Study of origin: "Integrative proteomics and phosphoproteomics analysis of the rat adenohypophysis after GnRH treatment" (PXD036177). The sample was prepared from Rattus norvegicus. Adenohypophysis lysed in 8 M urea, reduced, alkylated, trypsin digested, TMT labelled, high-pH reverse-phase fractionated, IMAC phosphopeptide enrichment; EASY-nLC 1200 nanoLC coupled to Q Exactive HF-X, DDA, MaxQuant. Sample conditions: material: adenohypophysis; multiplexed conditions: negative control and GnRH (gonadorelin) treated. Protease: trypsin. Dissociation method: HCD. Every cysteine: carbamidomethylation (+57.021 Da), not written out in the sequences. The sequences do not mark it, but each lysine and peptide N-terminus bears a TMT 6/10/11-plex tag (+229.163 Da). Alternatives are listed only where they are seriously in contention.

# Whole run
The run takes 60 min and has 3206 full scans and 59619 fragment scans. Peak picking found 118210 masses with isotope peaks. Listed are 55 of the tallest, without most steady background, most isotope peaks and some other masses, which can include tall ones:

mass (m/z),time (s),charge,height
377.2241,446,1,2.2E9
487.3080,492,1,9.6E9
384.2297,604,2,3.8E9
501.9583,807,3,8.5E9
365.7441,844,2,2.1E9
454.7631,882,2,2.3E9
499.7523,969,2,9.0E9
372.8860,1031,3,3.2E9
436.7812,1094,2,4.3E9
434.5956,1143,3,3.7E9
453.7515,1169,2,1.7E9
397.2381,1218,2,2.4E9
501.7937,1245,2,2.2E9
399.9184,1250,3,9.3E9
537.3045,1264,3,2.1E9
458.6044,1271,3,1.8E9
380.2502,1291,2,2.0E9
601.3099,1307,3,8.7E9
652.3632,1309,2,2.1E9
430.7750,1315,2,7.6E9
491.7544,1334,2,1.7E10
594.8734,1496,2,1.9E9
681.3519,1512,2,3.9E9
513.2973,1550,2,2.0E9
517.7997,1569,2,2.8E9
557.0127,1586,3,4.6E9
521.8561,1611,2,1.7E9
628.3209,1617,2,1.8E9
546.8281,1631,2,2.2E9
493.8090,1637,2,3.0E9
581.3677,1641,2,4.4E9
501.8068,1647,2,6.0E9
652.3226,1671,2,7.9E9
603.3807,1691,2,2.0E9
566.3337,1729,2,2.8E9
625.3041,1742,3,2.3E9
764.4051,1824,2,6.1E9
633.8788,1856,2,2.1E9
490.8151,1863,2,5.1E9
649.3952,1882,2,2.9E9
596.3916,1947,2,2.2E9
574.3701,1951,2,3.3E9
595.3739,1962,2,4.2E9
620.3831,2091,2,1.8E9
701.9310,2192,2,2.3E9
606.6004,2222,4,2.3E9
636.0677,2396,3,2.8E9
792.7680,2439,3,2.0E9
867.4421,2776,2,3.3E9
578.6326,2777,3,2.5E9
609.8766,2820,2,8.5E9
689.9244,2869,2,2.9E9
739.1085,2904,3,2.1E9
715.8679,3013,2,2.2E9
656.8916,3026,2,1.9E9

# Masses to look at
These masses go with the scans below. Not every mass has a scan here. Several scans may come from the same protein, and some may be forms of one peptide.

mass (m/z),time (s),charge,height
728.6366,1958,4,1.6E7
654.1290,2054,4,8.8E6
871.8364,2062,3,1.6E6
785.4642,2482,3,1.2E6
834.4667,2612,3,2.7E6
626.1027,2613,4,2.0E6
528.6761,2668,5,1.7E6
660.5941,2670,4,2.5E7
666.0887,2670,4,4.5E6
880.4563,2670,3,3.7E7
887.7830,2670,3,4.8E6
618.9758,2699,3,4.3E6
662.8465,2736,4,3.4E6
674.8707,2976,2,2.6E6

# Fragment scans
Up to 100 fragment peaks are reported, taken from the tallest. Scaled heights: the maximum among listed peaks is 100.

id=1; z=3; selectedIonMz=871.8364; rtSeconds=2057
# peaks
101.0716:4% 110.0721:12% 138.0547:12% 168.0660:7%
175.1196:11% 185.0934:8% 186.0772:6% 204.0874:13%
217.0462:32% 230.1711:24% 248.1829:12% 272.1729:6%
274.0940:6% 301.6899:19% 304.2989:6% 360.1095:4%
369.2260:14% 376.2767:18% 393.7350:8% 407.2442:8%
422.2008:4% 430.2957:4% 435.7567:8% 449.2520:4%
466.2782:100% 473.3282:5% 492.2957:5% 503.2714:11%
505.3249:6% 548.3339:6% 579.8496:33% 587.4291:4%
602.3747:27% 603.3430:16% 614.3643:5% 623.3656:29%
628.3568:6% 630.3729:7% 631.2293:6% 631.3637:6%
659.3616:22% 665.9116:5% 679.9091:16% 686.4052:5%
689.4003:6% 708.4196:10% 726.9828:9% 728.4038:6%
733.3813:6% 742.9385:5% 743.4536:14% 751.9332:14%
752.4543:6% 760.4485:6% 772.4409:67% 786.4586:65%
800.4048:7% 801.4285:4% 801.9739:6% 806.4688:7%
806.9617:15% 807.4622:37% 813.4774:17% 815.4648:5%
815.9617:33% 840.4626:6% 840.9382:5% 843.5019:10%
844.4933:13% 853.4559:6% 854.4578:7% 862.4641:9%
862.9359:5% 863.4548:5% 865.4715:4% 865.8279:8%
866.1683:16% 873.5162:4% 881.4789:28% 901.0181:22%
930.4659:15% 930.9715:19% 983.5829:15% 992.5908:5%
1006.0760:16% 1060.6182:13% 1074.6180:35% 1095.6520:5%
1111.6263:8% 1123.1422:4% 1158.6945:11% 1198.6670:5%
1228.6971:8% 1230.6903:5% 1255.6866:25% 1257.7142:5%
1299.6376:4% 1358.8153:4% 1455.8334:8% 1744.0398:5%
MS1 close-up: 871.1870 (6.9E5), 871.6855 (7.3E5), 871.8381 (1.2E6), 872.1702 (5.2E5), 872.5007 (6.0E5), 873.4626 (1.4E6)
Annotation: 101.0716 = immonium Q; 110.0721 = immonium H; 175.1196 = y1; 230.1711 = cleaved tag; 272.1729 = y2; 369.2260 = y3; 407.2442 = y7(2+); 435.7567 = y8(2+); 449.2520 = y4-17; 466.2782 = y4; 492.2957 = y9(2+); 579.8496 = b7(2+); 587.4291 = b1; 603.3430 = y5; 614.3643 = b8-18(2+); 623.3656 = b8(2+); 628.3568 = y12(2+); 679.9091 = b9(2+); 708.4196 = b10(2+); 728.4038 = y14(2+); 742.9385 = b11-18(2+); 751.9332 = b11(2+); 806.9617 = b12-18(2+); 807.4622 = b12-17(2+); 813.4774 = y7; 815.9617 = b12(2+); 865.8279 = precursor-18(3+); 866.1683 = precursor-17(3+); 901.0181 = b14(2+); 983.5829 = y9; 1006.0760 = b16(2+); 1074.6180 = b17(2+); 1111.6263 = y10; 1123.1422 = b18(2+); 1158.6945 = b7; 1198.6670 = y11; 1228.6971 = b8-17; 1255.6866 = y12; 1358.8153 = b9
Putative peptide: KLASQGDSIGSQLGPIHPPPR
Assignment confidence: secure, 99%
From: Far upstream element-binding protein 2 (Khsrp, Q99PF5)

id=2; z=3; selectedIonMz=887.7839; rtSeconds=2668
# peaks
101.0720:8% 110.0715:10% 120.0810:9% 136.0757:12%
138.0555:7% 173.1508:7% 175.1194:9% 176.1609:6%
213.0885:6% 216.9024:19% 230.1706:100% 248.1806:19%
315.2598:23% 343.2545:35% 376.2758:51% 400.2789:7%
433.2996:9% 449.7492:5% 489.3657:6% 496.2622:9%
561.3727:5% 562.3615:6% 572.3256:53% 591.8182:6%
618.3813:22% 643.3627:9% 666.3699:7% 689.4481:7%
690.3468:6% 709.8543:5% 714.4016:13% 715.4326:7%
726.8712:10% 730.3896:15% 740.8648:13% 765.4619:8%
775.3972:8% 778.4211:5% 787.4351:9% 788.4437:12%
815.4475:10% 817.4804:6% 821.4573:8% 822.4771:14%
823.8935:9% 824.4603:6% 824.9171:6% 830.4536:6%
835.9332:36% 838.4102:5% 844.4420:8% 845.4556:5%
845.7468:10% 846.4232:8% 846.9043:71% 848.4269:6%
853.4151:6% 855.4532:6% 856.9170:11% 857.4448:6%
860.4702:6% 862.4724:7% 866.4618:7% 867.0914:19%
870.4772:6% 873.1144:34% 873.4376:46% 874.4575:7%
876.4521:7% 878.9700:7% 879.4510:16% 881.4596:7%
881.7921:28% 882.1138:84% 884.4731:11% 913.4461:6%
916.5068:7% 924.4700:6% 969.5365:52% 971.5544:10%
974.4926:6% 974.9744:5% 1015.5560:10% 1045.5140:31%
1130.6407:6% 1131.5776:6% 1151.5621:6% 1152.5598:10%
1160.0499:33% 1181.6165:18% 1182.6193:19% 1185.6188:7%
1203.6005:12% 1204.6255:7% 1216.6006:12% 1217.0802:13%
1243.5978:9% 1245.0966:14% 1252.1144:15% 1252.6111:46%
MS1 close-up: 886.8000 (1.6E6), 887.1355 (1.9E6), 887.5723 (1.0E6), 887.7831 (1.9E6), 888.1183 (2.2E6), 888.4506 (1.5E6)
Annotation: 101.0720 = immonium Q; 120.0810 = immonium F; 230.1706 = cleaved tag; 315.2598 = a1; 343.2545 = b1; 376.2758 = y1; 400.2789 = b2; 572.3256 = b4; 618.3813 = y4; 643.3627 = b5; 709.8543 = y11(2+); 714.4016 = b6; 815.4475 = b7; 822.4771 = y6; 823.8935 = y13(2+); 873.4376 = y14(2+); 881.7921 = precursor-18(3+); 882.1138 = precursor-17(3+); 916.5068 = b8; 969.5365 = y7; 1015.5560 = b9; 1045.5140 = y18(2+); 1160.0499 = y21(2+); 1203.6005 = y9
Putative peptide: IGGDAATTVNNNTPDFGFGGQK, carrying a sodium ion in place of a proton (+21.982 Da) at an undetermined site
Assignment confidence: probable, 90%
From: Far upstream element-binding protein 2 (Khsrp, Q99PF5)

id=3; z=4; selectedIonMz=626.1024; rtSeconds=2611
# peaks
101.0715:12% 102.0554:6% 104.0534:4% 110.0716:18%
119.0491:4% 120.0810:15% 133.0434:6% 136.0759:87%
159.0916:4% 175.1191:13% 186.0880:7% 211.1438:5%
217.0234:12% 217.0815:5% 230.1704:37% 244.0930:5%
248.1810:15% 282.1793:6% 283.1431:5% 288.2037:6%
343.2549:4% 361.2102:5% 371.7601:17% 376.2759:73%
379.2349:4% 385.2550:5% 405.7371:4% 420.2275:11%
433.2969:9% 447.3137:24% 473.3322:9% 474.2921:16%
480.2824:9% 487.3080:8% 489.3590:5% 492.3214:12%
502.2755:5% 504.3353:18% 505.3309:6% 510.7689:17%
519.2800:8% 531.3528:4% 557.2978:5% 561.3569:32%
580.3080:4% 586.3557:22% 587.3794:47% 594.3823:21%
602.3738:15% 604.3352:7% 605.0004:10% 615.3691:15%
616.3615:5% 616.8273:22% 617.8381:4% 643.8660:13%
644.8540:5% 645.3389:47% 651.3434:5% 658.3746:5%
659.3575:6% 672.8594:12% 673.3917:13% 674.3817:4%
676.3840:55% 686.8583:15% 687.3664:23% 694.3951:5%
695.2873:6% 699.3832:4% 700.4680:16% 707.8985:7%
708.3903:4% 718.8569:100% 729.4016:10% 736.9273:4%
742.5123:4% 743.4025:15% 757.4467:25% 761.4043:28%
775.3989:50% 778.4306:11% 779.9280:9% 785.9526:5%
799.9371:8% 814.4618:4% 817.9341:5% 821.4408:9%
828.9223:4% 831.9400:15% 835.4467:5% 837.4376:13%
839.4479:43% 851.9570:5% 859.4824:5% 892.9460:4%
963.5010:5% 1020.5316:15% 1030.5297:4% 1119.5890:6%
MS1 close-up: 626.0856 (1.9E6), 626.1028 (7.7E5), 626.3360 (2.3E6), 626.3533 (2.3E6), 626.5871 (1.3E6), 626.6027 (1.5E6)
Annotation: 101.0715 = immonium Q; 104.0534 = immonium M; 175.1191 = y1; 230.1704 = cleaved tag; 248.1810 = y4(3+); 288.2037 = y2; 361.2102 = b1; 371.7601 = y4(2+); 385.2550 = y3; 474.2921 = b2; 586.3557 = y8(2+); 587.3794 = b3; 643.8660 = y9(2+); 699.3832 = y10-17(2+); 700.4680 = b4; 707.8985 = y10(2+); 742.5123 = y4; 779.9280 = y12(2+); 828.9223 = y13-17(2+); 837.4376 = y13(2+); 892.9460 = y14-17(2+)
Putative peptide: MILIQDGSQN(deam)TNVDKPLR
Assignment confidence: probable, 90%
From: Far upstream element-binding protein 2 (Khsrp, Q99PF5)

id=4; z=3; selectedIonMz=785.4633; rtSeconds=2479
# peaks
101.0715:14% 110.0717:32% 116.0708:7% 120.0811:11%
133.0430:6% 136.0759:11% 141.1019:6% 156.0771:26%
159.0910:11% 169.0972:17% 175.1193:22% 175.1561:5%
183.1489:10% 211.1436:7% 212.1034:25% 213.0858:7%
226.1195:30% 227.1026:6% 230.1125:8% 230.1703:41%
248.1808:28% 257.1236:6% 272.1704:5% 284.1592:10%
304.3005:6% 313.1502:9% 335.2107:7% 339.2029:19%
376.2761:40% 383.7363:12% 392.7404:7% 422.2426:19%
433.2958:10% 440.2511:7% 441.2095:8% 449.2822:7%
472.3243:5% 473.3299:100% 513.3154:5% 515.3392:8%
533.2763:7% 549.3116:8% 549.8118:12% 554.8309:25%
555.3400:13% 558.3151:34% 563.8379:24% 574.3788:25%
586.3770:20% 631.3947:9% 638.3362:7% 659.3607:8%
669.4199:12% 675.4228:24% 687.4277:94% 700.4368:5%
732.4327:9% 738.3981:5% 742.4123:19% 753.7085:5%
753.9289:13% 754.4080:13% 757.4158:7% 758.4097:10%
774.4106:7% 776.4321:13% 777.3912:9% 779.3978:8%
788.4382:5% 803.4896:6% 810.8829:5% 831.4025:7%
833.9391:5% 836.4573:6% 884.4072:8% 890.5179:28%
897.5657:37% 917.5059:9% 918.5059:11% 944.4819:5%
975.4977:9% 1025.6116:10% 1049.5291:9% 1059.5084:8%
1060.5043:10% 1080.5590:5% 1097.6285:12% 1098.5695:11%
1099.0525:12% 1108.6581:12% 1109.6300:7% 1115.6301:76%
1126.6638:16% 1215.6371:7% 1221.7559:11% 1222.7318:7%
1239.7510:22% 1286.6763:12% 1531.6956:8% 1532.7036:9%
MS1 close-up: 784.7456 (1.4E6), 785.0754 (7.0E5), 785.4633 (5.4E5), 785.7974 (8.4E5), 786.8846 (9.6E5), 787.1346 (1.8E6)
Annotation: 101.0715 = immonium Q; 183.1489 = internal PI-28; 211.1436 = internal PI; 212.1034 = internal QT-18; 226.1195 = internal PQ; 230.1125 = internal QT; 230.1703 = cleaved tag; 313.1502 = internal PQS; 339.2029 = internal PIQ; 376.2761 = y1; 440.2511 = internal TPIQ; 441.2095 = internal PQSQ; 473.3299 = y2; 515.3392 = b3; 549.3116 = y8-18(2+); 549.8118 = y8-17(2+); 558.3151 = y8(2+); 574.3788 = y3; 586.3770 = b4; 669.4199 = b5-18; 675.4228 = y4; 687.4277 = b5; 803.4896 = y5; 890.5179 = y6; 897.5657 = b7; 1025.6116 = b8; 1097.6285 = y8-18; 1108.6581 = b9-18; 1109.6300 = b9-17; 1115.6301 = y8; 1126.6638 = b9; 1221.7559 = b10-18; 1222.7318 = b10-17; 1239.7510 = b10
Putative peptide: TIAATPIQTLPQSQTTPK
Assignment confidence: secure, 99%
From: POU domain, class 2, transcription factor 1 (Pou2f1, P31503)

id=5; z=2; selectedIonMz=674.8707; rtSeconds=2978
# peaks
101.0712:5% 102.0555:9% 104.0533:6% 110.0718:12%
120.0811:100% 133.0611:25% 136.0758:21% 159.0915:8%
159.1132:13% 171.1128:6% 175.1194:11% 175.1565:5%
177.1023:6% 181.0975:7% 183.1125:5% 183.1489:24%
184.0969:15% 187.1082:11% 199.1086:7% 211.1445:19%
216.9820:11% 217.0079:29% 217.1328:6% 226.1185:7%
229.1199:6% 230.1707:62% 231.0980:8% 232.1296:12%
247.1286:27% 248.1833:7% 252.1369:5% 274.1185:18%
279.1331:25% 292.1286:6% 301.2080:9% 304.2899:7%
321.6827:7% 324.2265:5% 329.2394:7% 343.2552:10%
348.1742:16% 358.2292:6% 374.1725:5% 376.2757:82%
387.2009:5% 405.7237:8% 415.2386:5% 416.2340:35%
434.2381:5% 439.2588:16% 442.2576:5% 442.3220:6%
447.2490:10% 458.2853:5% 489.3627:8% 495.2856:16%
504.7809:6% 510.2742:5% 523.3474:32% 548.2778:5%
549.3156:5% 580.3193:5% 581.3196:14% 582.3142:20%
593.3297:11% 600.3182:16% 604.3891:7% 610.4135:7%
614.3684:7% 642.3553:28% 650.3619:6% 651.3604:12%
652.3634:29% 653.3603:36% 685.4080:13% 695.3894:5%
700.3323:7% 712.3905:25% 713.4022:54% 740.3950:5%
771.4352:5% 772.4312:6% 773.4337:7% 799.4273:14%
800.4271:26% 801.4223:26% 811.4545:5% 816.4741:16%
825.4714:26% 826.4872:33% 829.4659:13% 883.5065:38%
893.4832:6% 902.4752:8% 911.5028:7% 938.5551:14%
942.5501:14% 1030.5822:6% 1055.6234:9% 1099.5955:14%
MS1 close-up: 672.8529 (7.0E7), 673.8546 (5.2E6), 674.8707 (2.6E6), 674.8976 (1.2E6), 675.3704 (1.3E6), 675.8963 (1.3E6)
Annotation: 120.0811 = immonium F; 133.0611 = y1; 230.1707 = cleaved tag; 232.1296 = y2; 274.1185 = internal GFS-18; 292.1286 = internal GFS; 301.2080 = b1; 416.2340 = b2; 582.3142 = b4-18; 600.3182 = b4; 685.4080 = a5; 695.3894 = b5-18; 713.4022 = b5; 826.4872 = b6; 883.5065 = b7; 1030.5822 = b8; 1099.5955 = b9-18
Putative peptide: ADPSLLGFSVN
Assignment confidence: secure, 99%
From: GRB10 interacting GYF protein 2 (Gigyf2, A0A096MKC0)

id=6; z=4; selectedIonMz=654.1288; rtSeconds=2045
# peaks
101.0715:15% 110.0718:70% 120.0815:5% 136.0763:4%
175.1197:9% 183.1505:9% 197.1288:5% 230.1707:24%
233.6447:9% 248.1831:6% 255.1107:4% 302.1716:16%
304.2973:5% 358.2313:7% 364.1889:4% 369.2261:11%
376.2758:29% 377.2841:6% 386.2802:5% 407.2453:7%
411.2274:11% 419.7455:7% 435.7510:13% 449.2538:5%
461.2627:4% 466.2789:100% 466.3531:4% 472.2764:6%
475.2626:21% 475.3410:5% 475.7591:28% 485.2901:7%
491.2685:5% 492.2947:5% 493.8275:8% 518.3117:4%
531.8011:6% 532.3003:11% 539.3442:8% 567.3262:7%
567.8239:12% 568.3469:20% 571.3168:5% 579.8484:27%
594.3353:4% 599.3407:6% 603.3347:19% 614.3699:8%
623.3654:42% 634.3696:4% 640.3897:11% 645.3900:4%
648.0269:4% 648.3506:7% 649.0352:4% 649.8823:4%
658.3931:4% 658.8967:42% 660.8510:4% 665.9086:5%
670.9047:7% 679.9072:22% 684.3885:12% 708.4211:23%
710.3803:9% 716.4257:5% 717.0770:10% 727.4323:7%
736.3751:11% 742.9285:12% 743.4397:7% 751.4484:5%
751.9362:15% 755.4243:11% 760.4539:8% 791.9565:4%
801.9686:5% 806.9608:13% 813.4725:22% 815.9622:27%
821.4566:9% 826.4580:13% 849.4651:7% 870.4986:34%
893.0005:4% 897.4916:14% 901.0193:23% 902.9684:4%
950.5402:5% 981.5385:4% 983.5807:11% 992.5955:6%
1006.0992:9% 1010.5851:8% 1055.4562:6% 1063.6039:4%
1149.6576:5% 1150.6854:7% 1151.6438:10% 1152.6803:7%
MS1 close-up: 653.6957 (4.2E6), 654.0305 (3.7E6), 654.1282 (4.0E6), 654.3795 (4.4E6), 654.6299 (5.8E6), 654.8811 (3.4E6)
The same neutral mass as scan 1, in a different charge state and at about the same time. The peaks in common include scan 1's y3, y4, y5, y7, y7(2+), y8(2+), y9 and y9(2+).
Annotation: 101.0715 = immonium Q; 110.0718 = immonium H; 175.1197 = y1; 230.1707 = cleaved tag; 233.6447 = y4(2+); 302.1716 = y5(2+); 369.2261 = y3; 386.2802 = b3(2+); 407.2453 = y7(2+); 435.7510 = y8(2+); 449.2538 = y4-17; 466.2789 = y4; 492.2947 = y9(2+); 493.8275 = b5(2+); 579.8484 = b7(2+); 603.3347 = y5; 614.3699 = b8-18(2+); 623.3654 = b8(2+); 649.8823 = precursor-17(4+); 670.9047 = b9-18(2+); 679.9072 = b9(2+); 708.4211 = b10(2+); 716.4257 = y6; 742.9285 = b11-18(2+); 751.9362 = b11(2+); 806.9608 = b12-18(2+); 813.4725 = y7; 815.9622 = b12(2+); 870.4986 = y8; 901.0193 = b14(2+); 983.5807 = y9; 1006.0992 = b16(2+)
Putative peptide: KLASQGDSIGSQLGPIHPPPR
Assignment confidence: secure, 99%
From: Far upstream element-binding protein 2 (Khsrp, Q99PF5)

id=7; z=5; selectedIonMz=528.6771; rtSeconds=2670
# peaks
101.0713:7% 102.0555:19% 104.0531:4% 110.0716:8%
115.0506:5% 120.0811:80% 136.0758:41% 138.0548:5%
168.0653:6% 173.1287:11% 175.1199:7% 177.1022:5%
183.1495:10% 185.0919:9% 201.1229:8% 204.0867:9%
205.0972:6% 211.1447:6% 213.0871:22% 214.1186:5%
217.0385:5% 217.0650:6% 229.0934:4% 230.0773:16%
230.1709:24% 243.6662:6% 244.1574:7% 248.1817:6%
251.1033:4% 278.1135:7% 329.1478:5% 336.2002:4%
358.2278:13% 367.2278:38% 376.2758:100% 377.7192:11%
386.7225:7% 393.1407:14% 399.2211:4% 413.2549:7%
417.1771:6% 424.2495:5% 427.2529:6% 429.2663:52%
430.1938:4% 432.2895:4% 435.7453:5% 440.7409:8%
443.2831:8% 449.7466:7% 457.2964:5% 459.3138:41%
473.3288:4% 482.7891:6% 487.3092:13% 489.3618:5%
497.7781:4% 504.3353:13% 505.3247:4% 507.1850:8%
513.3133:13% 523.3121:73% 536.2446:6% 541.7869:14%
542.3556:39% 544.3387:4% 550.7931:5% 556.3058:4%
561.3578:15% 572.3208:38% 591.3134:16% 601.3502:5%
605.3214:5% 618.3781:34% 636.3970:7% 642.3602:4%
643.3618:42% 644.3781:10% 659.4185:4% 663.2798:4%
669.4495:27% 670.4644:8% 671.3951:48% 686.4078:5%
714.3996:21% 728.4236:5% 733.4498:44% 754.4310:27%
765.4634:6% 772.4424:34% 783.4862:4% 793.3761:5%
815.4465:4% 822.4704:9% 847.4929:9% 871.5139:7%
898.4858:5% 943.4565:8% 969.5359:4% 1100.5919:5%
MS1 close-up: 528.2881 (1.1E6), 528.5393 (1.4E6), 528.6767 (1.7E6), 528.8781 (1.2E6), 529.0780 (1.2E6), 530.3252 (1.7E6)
Relative to scan 2, this peptide measures about 21.98 Da lighter. Shared peaks include scan 2's b4, b5, b6, b7, y1, y4, y6 and y7.
Annotation: 101.0713 = immonium Q; 120.0811 = immonium F; 230.0773 = internal GGD; 230.1709 = cleaved tag; 244.1574 = y2-17(2+); 376.2758 = y1; 417.1771 = internal PDFG; 457.2964 = b3; 487.3092 = y2-17; 504.3353 = y2; 561.3578 = y3; 572.3208 = b4; 591.3134 = y9(2+); 601.3502 = y4-17; 618.3781 = y4; 643.3618 = b5; 686.4078 = a6; 714.3996 = b6; 815.4465 = b7; 822.4704 = y6; 898.4858 = b8-18; 969.5359 = y7
Putative peptide: IGGDAATTVNNNTPDFGFGGQK
Assignment confidence: secure, 99%
From: Far upstream element-binding protein 2 (Khsrp, Q99PF5)

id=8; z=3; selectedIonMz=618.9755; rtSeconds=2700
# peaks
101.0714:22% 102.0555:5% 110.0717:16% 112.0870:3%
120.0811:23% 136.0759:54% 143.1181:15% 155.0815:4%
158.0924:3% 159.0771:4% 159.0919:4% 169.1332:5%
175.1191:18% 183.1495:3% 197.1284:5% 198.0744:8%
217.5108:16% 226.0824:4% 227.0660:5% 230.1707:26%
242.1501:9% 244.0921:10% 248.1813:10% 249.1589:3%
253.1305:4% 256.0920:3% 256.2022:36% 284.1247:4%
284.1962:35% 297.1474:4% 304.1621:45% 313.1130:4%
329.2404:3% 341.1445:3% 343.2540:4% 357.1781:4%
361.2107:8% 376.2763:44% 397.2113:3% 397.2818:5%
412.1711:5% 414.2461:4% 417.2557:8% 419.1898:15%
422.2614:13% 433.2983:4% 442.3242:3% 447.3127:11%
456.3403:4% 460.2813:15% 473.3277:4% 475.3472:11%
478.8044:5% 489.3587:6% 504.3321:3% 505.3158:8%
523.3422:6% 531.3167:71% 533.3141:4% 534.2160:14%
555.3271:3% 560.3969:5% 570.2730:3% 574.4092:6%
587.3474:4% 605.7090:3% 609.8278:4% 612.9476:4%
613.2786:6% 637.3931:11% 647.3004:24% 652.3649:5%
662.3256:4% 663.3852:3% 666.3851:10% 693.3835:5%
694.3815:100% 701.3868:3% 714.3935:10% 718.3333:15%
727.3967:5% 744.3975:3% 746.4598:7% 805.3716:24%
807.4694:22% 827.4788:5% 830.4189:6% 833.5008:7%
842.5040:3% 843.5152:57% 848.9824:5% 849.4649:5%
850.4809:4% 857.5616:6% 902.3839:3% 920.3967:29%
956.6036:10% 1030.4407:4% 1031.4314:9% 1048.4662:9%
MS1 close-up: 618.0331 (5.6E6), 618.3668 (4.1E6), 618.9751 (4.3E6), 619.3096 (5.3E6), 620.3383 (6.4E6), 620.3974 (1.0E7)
Annotation: 101.0714 = immonium Q; 102.0555 = immonium E; 112.0870 = immonium R-17; 136.0759 = immonium Y; 158.0924 = y1-17; 159.0771 = internal SA; 175.1191 = y1; 230.1707 = cleaved tag; 242.1501 = internal LQ; 244.0921 = internal QD; 304.1621 = y2; 357.1781 = internal LQD; 361.2107 = b1; 419.1898 = y3; 460.2813 = b2; 531.3167 = b3; 534.2160 = y4; 647.3004 = y5; 666.3851 = a4; 694.3815 = b4; 718.3333 = y6; 805.3716 = y7; 807.4694 = b5; 902.3839 = y8-18; 920.3967 = y8; 1030.4407 = y9-18; 1031.4314 = y9-17
Putative peptide: MVAYLQDSALDDER
Assignment confidence: secure, 99%
From: GRB10 interacting GYF protein 2 (Gigyf2, A0A096MKC0)

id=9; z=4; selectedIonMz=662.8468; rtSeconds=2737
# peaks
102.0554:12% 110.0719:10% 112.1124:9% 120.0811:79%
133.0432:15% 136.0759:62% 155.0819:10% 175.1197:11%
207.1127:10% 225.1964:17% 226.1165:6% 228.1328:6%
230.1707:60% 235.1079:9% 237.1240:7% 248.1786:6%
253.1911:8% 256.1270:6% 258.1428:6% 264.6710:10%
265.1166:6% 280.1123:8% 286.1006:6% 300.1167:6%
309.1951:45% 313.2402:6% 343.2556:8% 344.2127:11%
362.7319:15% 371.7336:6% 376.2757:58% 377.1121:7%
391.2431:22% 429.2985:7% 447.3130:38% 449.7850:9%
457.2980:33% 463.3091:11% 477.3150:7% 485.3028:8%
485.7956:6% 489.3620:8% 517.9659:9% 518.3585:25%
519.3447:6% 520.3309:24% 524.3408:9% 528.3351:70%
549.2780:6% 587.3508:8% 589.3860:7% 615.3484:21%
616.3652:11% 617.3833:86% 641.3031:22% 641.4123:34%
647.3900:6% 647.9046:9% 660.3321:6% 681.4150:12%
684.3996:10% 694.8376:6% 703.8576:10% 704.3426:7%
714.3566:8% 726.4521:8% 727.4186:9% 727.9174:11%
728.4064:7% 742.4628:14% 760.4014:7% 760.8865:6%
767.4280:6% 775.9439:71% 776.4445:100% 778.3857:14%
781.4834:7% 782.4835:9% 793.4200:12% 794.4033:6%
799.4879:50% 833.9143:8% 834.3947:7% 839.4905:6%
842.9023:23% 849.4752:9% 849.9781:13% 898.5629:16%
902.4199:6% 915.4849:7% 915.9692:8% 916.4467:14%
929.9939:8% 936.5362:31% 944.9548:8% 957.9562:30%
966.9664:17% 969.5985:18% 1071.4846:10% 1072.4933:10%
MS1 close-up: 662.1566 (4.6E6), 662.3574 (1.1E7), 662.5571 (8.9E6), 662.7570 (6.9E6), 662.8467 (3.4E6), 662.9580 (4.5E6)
Annotation: nothing assigned
Putative peptide: unknown
A peptide near this m/z would explain some peaks: NIAITGVAYTSECFPCKPGTYAAK/5 at m/z 662.16, with 376.2757 = y1; 447.3130 = y2; 457.2980 = b2; 528.3351 = b3; 681.4150 = y4; 742.4628 = b5; 799.4879 = b6; 936.5362 = y7; 969.5985 = b8

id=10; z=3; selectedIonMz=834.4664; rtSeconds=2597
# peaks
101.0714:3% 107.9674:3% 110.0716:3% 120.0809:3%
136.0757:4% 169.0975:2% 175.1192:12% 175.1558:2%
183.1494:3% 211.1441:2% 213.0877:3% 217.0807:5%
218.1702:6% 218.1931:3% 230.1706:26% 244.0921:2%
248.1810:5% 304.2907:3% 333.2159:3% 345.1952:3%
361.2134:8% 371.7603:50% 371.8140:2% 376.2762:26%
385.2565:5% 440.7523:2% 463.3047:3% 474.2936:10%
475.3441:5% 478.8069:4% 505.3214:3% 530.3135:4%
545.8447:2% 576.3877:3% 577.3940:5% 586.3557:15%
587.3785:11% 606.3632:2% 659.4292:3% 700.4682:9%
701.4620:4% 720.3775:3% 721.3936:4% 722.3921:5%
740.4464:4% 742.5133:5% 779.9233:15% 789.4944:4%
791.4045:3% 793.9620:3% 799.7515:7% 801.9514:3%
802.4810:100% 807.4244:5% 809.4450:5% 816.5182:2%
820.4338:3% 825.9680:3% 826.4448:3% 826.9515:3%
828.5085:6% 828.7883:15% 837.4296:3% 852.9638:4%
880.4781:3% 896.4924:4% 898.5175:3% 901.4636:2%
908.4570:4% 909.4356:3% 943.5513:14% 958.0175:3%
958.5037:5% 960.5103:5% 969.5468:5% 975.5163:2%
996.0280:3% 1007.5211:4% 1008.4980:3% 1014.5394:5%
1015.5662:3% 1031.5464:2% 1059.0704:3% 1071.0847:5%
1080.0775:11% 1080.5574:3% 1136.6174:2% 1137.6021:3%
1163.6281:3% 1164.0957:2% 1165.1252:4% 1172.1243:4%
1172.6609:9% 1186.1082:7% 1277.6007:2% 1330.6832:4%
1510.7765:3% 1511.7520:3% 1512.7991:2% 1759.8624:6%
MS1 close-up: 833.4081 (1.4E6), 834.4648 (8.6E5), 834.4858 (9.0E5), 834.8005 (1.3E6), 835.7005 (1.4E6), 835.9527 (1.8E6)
Same neutral mass as scan 3, in a different charge state and at about the same time. The peaks in common include scan 3's b4, y1, y3, y4, y4(2+), y8(2+), y12(2+) and y13(2+).
Annotation: 101.0714 = immonium Q; 175.1192 = y1; 230.1706 = cleaved tag; 333.2159 = a1; 361.2134 = b1; 371.7603 = y4(2+); 385.2565 = y3; 474.2936 = b2; 478.8069 = y6(2+); 586.3557 = y8(2+); 587.3785 = b3; 700.4682 = b4; 742.5133 = y4; 779.9233 = y12(2+); 828.5085 = b5; 828.7883 = precursor-17(3+); 837.4296 = y13(2+); 901.4636 = y14(2+); 943.5513 = b6; 958.0175 = y15(2+); 1014.5394 = y16(2+); 1059.0704 = b15(2+); 1071.0847 = y17(2+); 1330.6832 = b10; 1759.8624 = b14
Putative peptide: MILIQDGSQN(deam)TNVDKPLR
Assignment confidence: probable, 90%
Could also be: MILIQDGSQ(deam)NTNVDKPLR (outside chance, 5%)
The doubt is over which residue is modified.
From: Far upstream element-binding protein 2 (Khsrp, Q99PF5)

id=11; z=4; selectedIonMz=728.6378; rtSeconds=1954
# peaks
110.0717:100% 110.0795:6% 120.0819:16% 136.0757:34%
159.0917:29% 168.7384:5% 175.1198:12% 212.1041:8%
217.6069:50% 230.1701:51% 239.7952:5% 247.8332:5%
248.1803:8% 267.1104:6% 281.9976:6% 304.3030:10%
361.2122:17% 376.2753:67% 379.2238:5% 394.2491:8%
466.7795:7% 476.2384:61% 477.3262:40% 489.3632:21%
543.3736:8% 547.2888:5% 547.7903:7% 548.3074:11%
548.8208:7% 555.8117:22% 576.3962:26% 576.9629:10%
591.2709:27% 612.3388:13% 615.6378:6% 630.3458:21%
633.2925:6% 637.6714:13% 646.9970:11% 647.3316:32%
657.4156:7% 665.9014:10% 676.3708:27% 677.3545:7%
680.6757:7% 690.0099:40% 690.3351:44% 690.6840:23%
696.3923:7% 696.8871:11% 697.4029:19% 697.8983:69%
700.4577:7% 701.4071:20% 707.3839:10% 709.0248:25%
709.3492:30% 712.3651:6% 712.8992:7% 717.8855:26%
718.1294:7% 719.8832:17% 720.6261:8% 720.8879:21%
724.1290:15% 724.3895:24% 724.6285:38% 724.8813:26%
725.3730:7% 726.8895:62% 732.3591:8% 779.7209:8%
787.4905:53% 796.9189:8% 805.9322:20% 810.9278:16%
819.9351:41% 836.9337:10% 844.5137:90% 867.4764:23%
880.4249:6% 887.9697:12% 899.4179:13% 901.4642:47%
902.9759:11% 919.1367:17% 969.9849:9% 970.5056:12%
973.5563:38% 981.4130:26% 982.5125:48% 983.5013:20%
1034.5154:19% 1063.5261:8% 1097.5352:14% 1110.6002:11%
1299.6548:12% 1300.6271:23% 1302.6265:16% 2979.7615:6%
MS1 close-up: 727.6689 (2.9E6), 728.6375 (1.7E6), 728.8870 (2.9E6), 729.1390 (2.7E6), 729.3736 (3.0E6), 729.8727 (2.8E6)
Annotation: 110.0717 = immonium H; 136.0757 = immonium Y; 159.0917 = immonium W; 212.1041 = internal PN; 230.1701 = cleaved tag; 267.1104 = internal HE; 376.2753 = y1; 394.2491 = y5(2+); 466.7795 = b4(2+); 489.3632 = y2; 547.2888 = y8-17(2+); 547.7903 = y8-17(2+) iso1; 548.3074 = b5(2+); 555.8117 = y8(2+); 576.3962 = y3; 612.3388 = b6(2+); 646.9970 = b11(3+); 676.3708 = b7(2+); 690.0099 = b12(3+); 709.0248 = b13(3+); 717.8855 = b8-18(2+); 724.1290 = precursor-18(4+); 724.3895 = precursor-17(4+); 726.8895 = b8(2+); 787.4905 = y5; 810.9278 = b9-18(2+); 819.9351 = b9(2+); 844.5137 = y6; 901.4642 = b10(2+); 969.9849 = b11(2+); 973.5563 = y7; 1034.5154 = b12(2+); 1110.6002 = y8
Putative peptide: SKEEYQQTWYHEGPNSLK
Assignment confidence: secure, 99%
From: U4/U6 small nuclear ribonucleoprotein Prp4 (Prpf4, D4A7J8)

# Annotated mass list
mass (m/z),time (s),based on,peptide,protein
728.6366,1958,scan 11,SKEEYQQTWYHEGPNSLK,Prpf4
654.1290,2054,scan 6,KLASQGDSIGSQLGPIHPPPR,Khsrp
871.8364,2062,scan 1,KLASQGDSIGSQLGPIHPPPR,Khsrp
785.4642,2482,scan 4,TIAATPIQTLPQSQTTPK,Pou2f1
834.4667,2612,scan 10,MILIQDGSQN(deam)TNVDKPLR (site uncertain),Khsrp
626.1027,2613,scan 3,MILIQDGSQN(deam)TNVDKPLR,Khsrp
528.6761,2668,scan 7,IGGDAATTVNNNTPDFGFGGQK,Khsrp
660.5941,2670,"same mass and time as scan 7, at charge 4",IGGDAATTVNNNTPDFGFGGQK,Khsrp
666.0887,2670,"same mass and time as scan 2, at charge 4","IGGDAATTVNNNTPDFGFGGQK and a sodium ion in place of a proton (+21.982 Da), position not fixed by the fragments",Khsrp
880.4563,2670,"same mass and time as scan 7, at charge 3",IGGDAATTVNNNTPDFGFGGQK,Khsrp
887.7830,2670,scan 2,"IGGDAATTVNNNTPDFGFGGQK and a sodium ion in place of a proton (+21.982 Da), position not fixed by the fragments",Khsrp
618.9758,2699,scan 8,MVAYLQDSALDDER,Gigyf2
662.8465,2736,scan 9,unknown,-
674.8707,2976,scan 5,ADPSLLGFSVN,Gigyf2

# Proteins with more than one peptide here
- Scans 1, 2, 3, 6, 7 and 10: 3 peptides of Far upstream element-binding protein 2 (Khsrp, Q99PF5). These scans cover residues 89-110, 123-143 and 268-285 of its 721 residues.
- Scans 5 and 8: 2 peptides of GRB10 interacting GYF protein 2 (Gigyf2, A0A096MKC0). These scans cover residues 499-512 and 1280-1290 of its 1307 residues.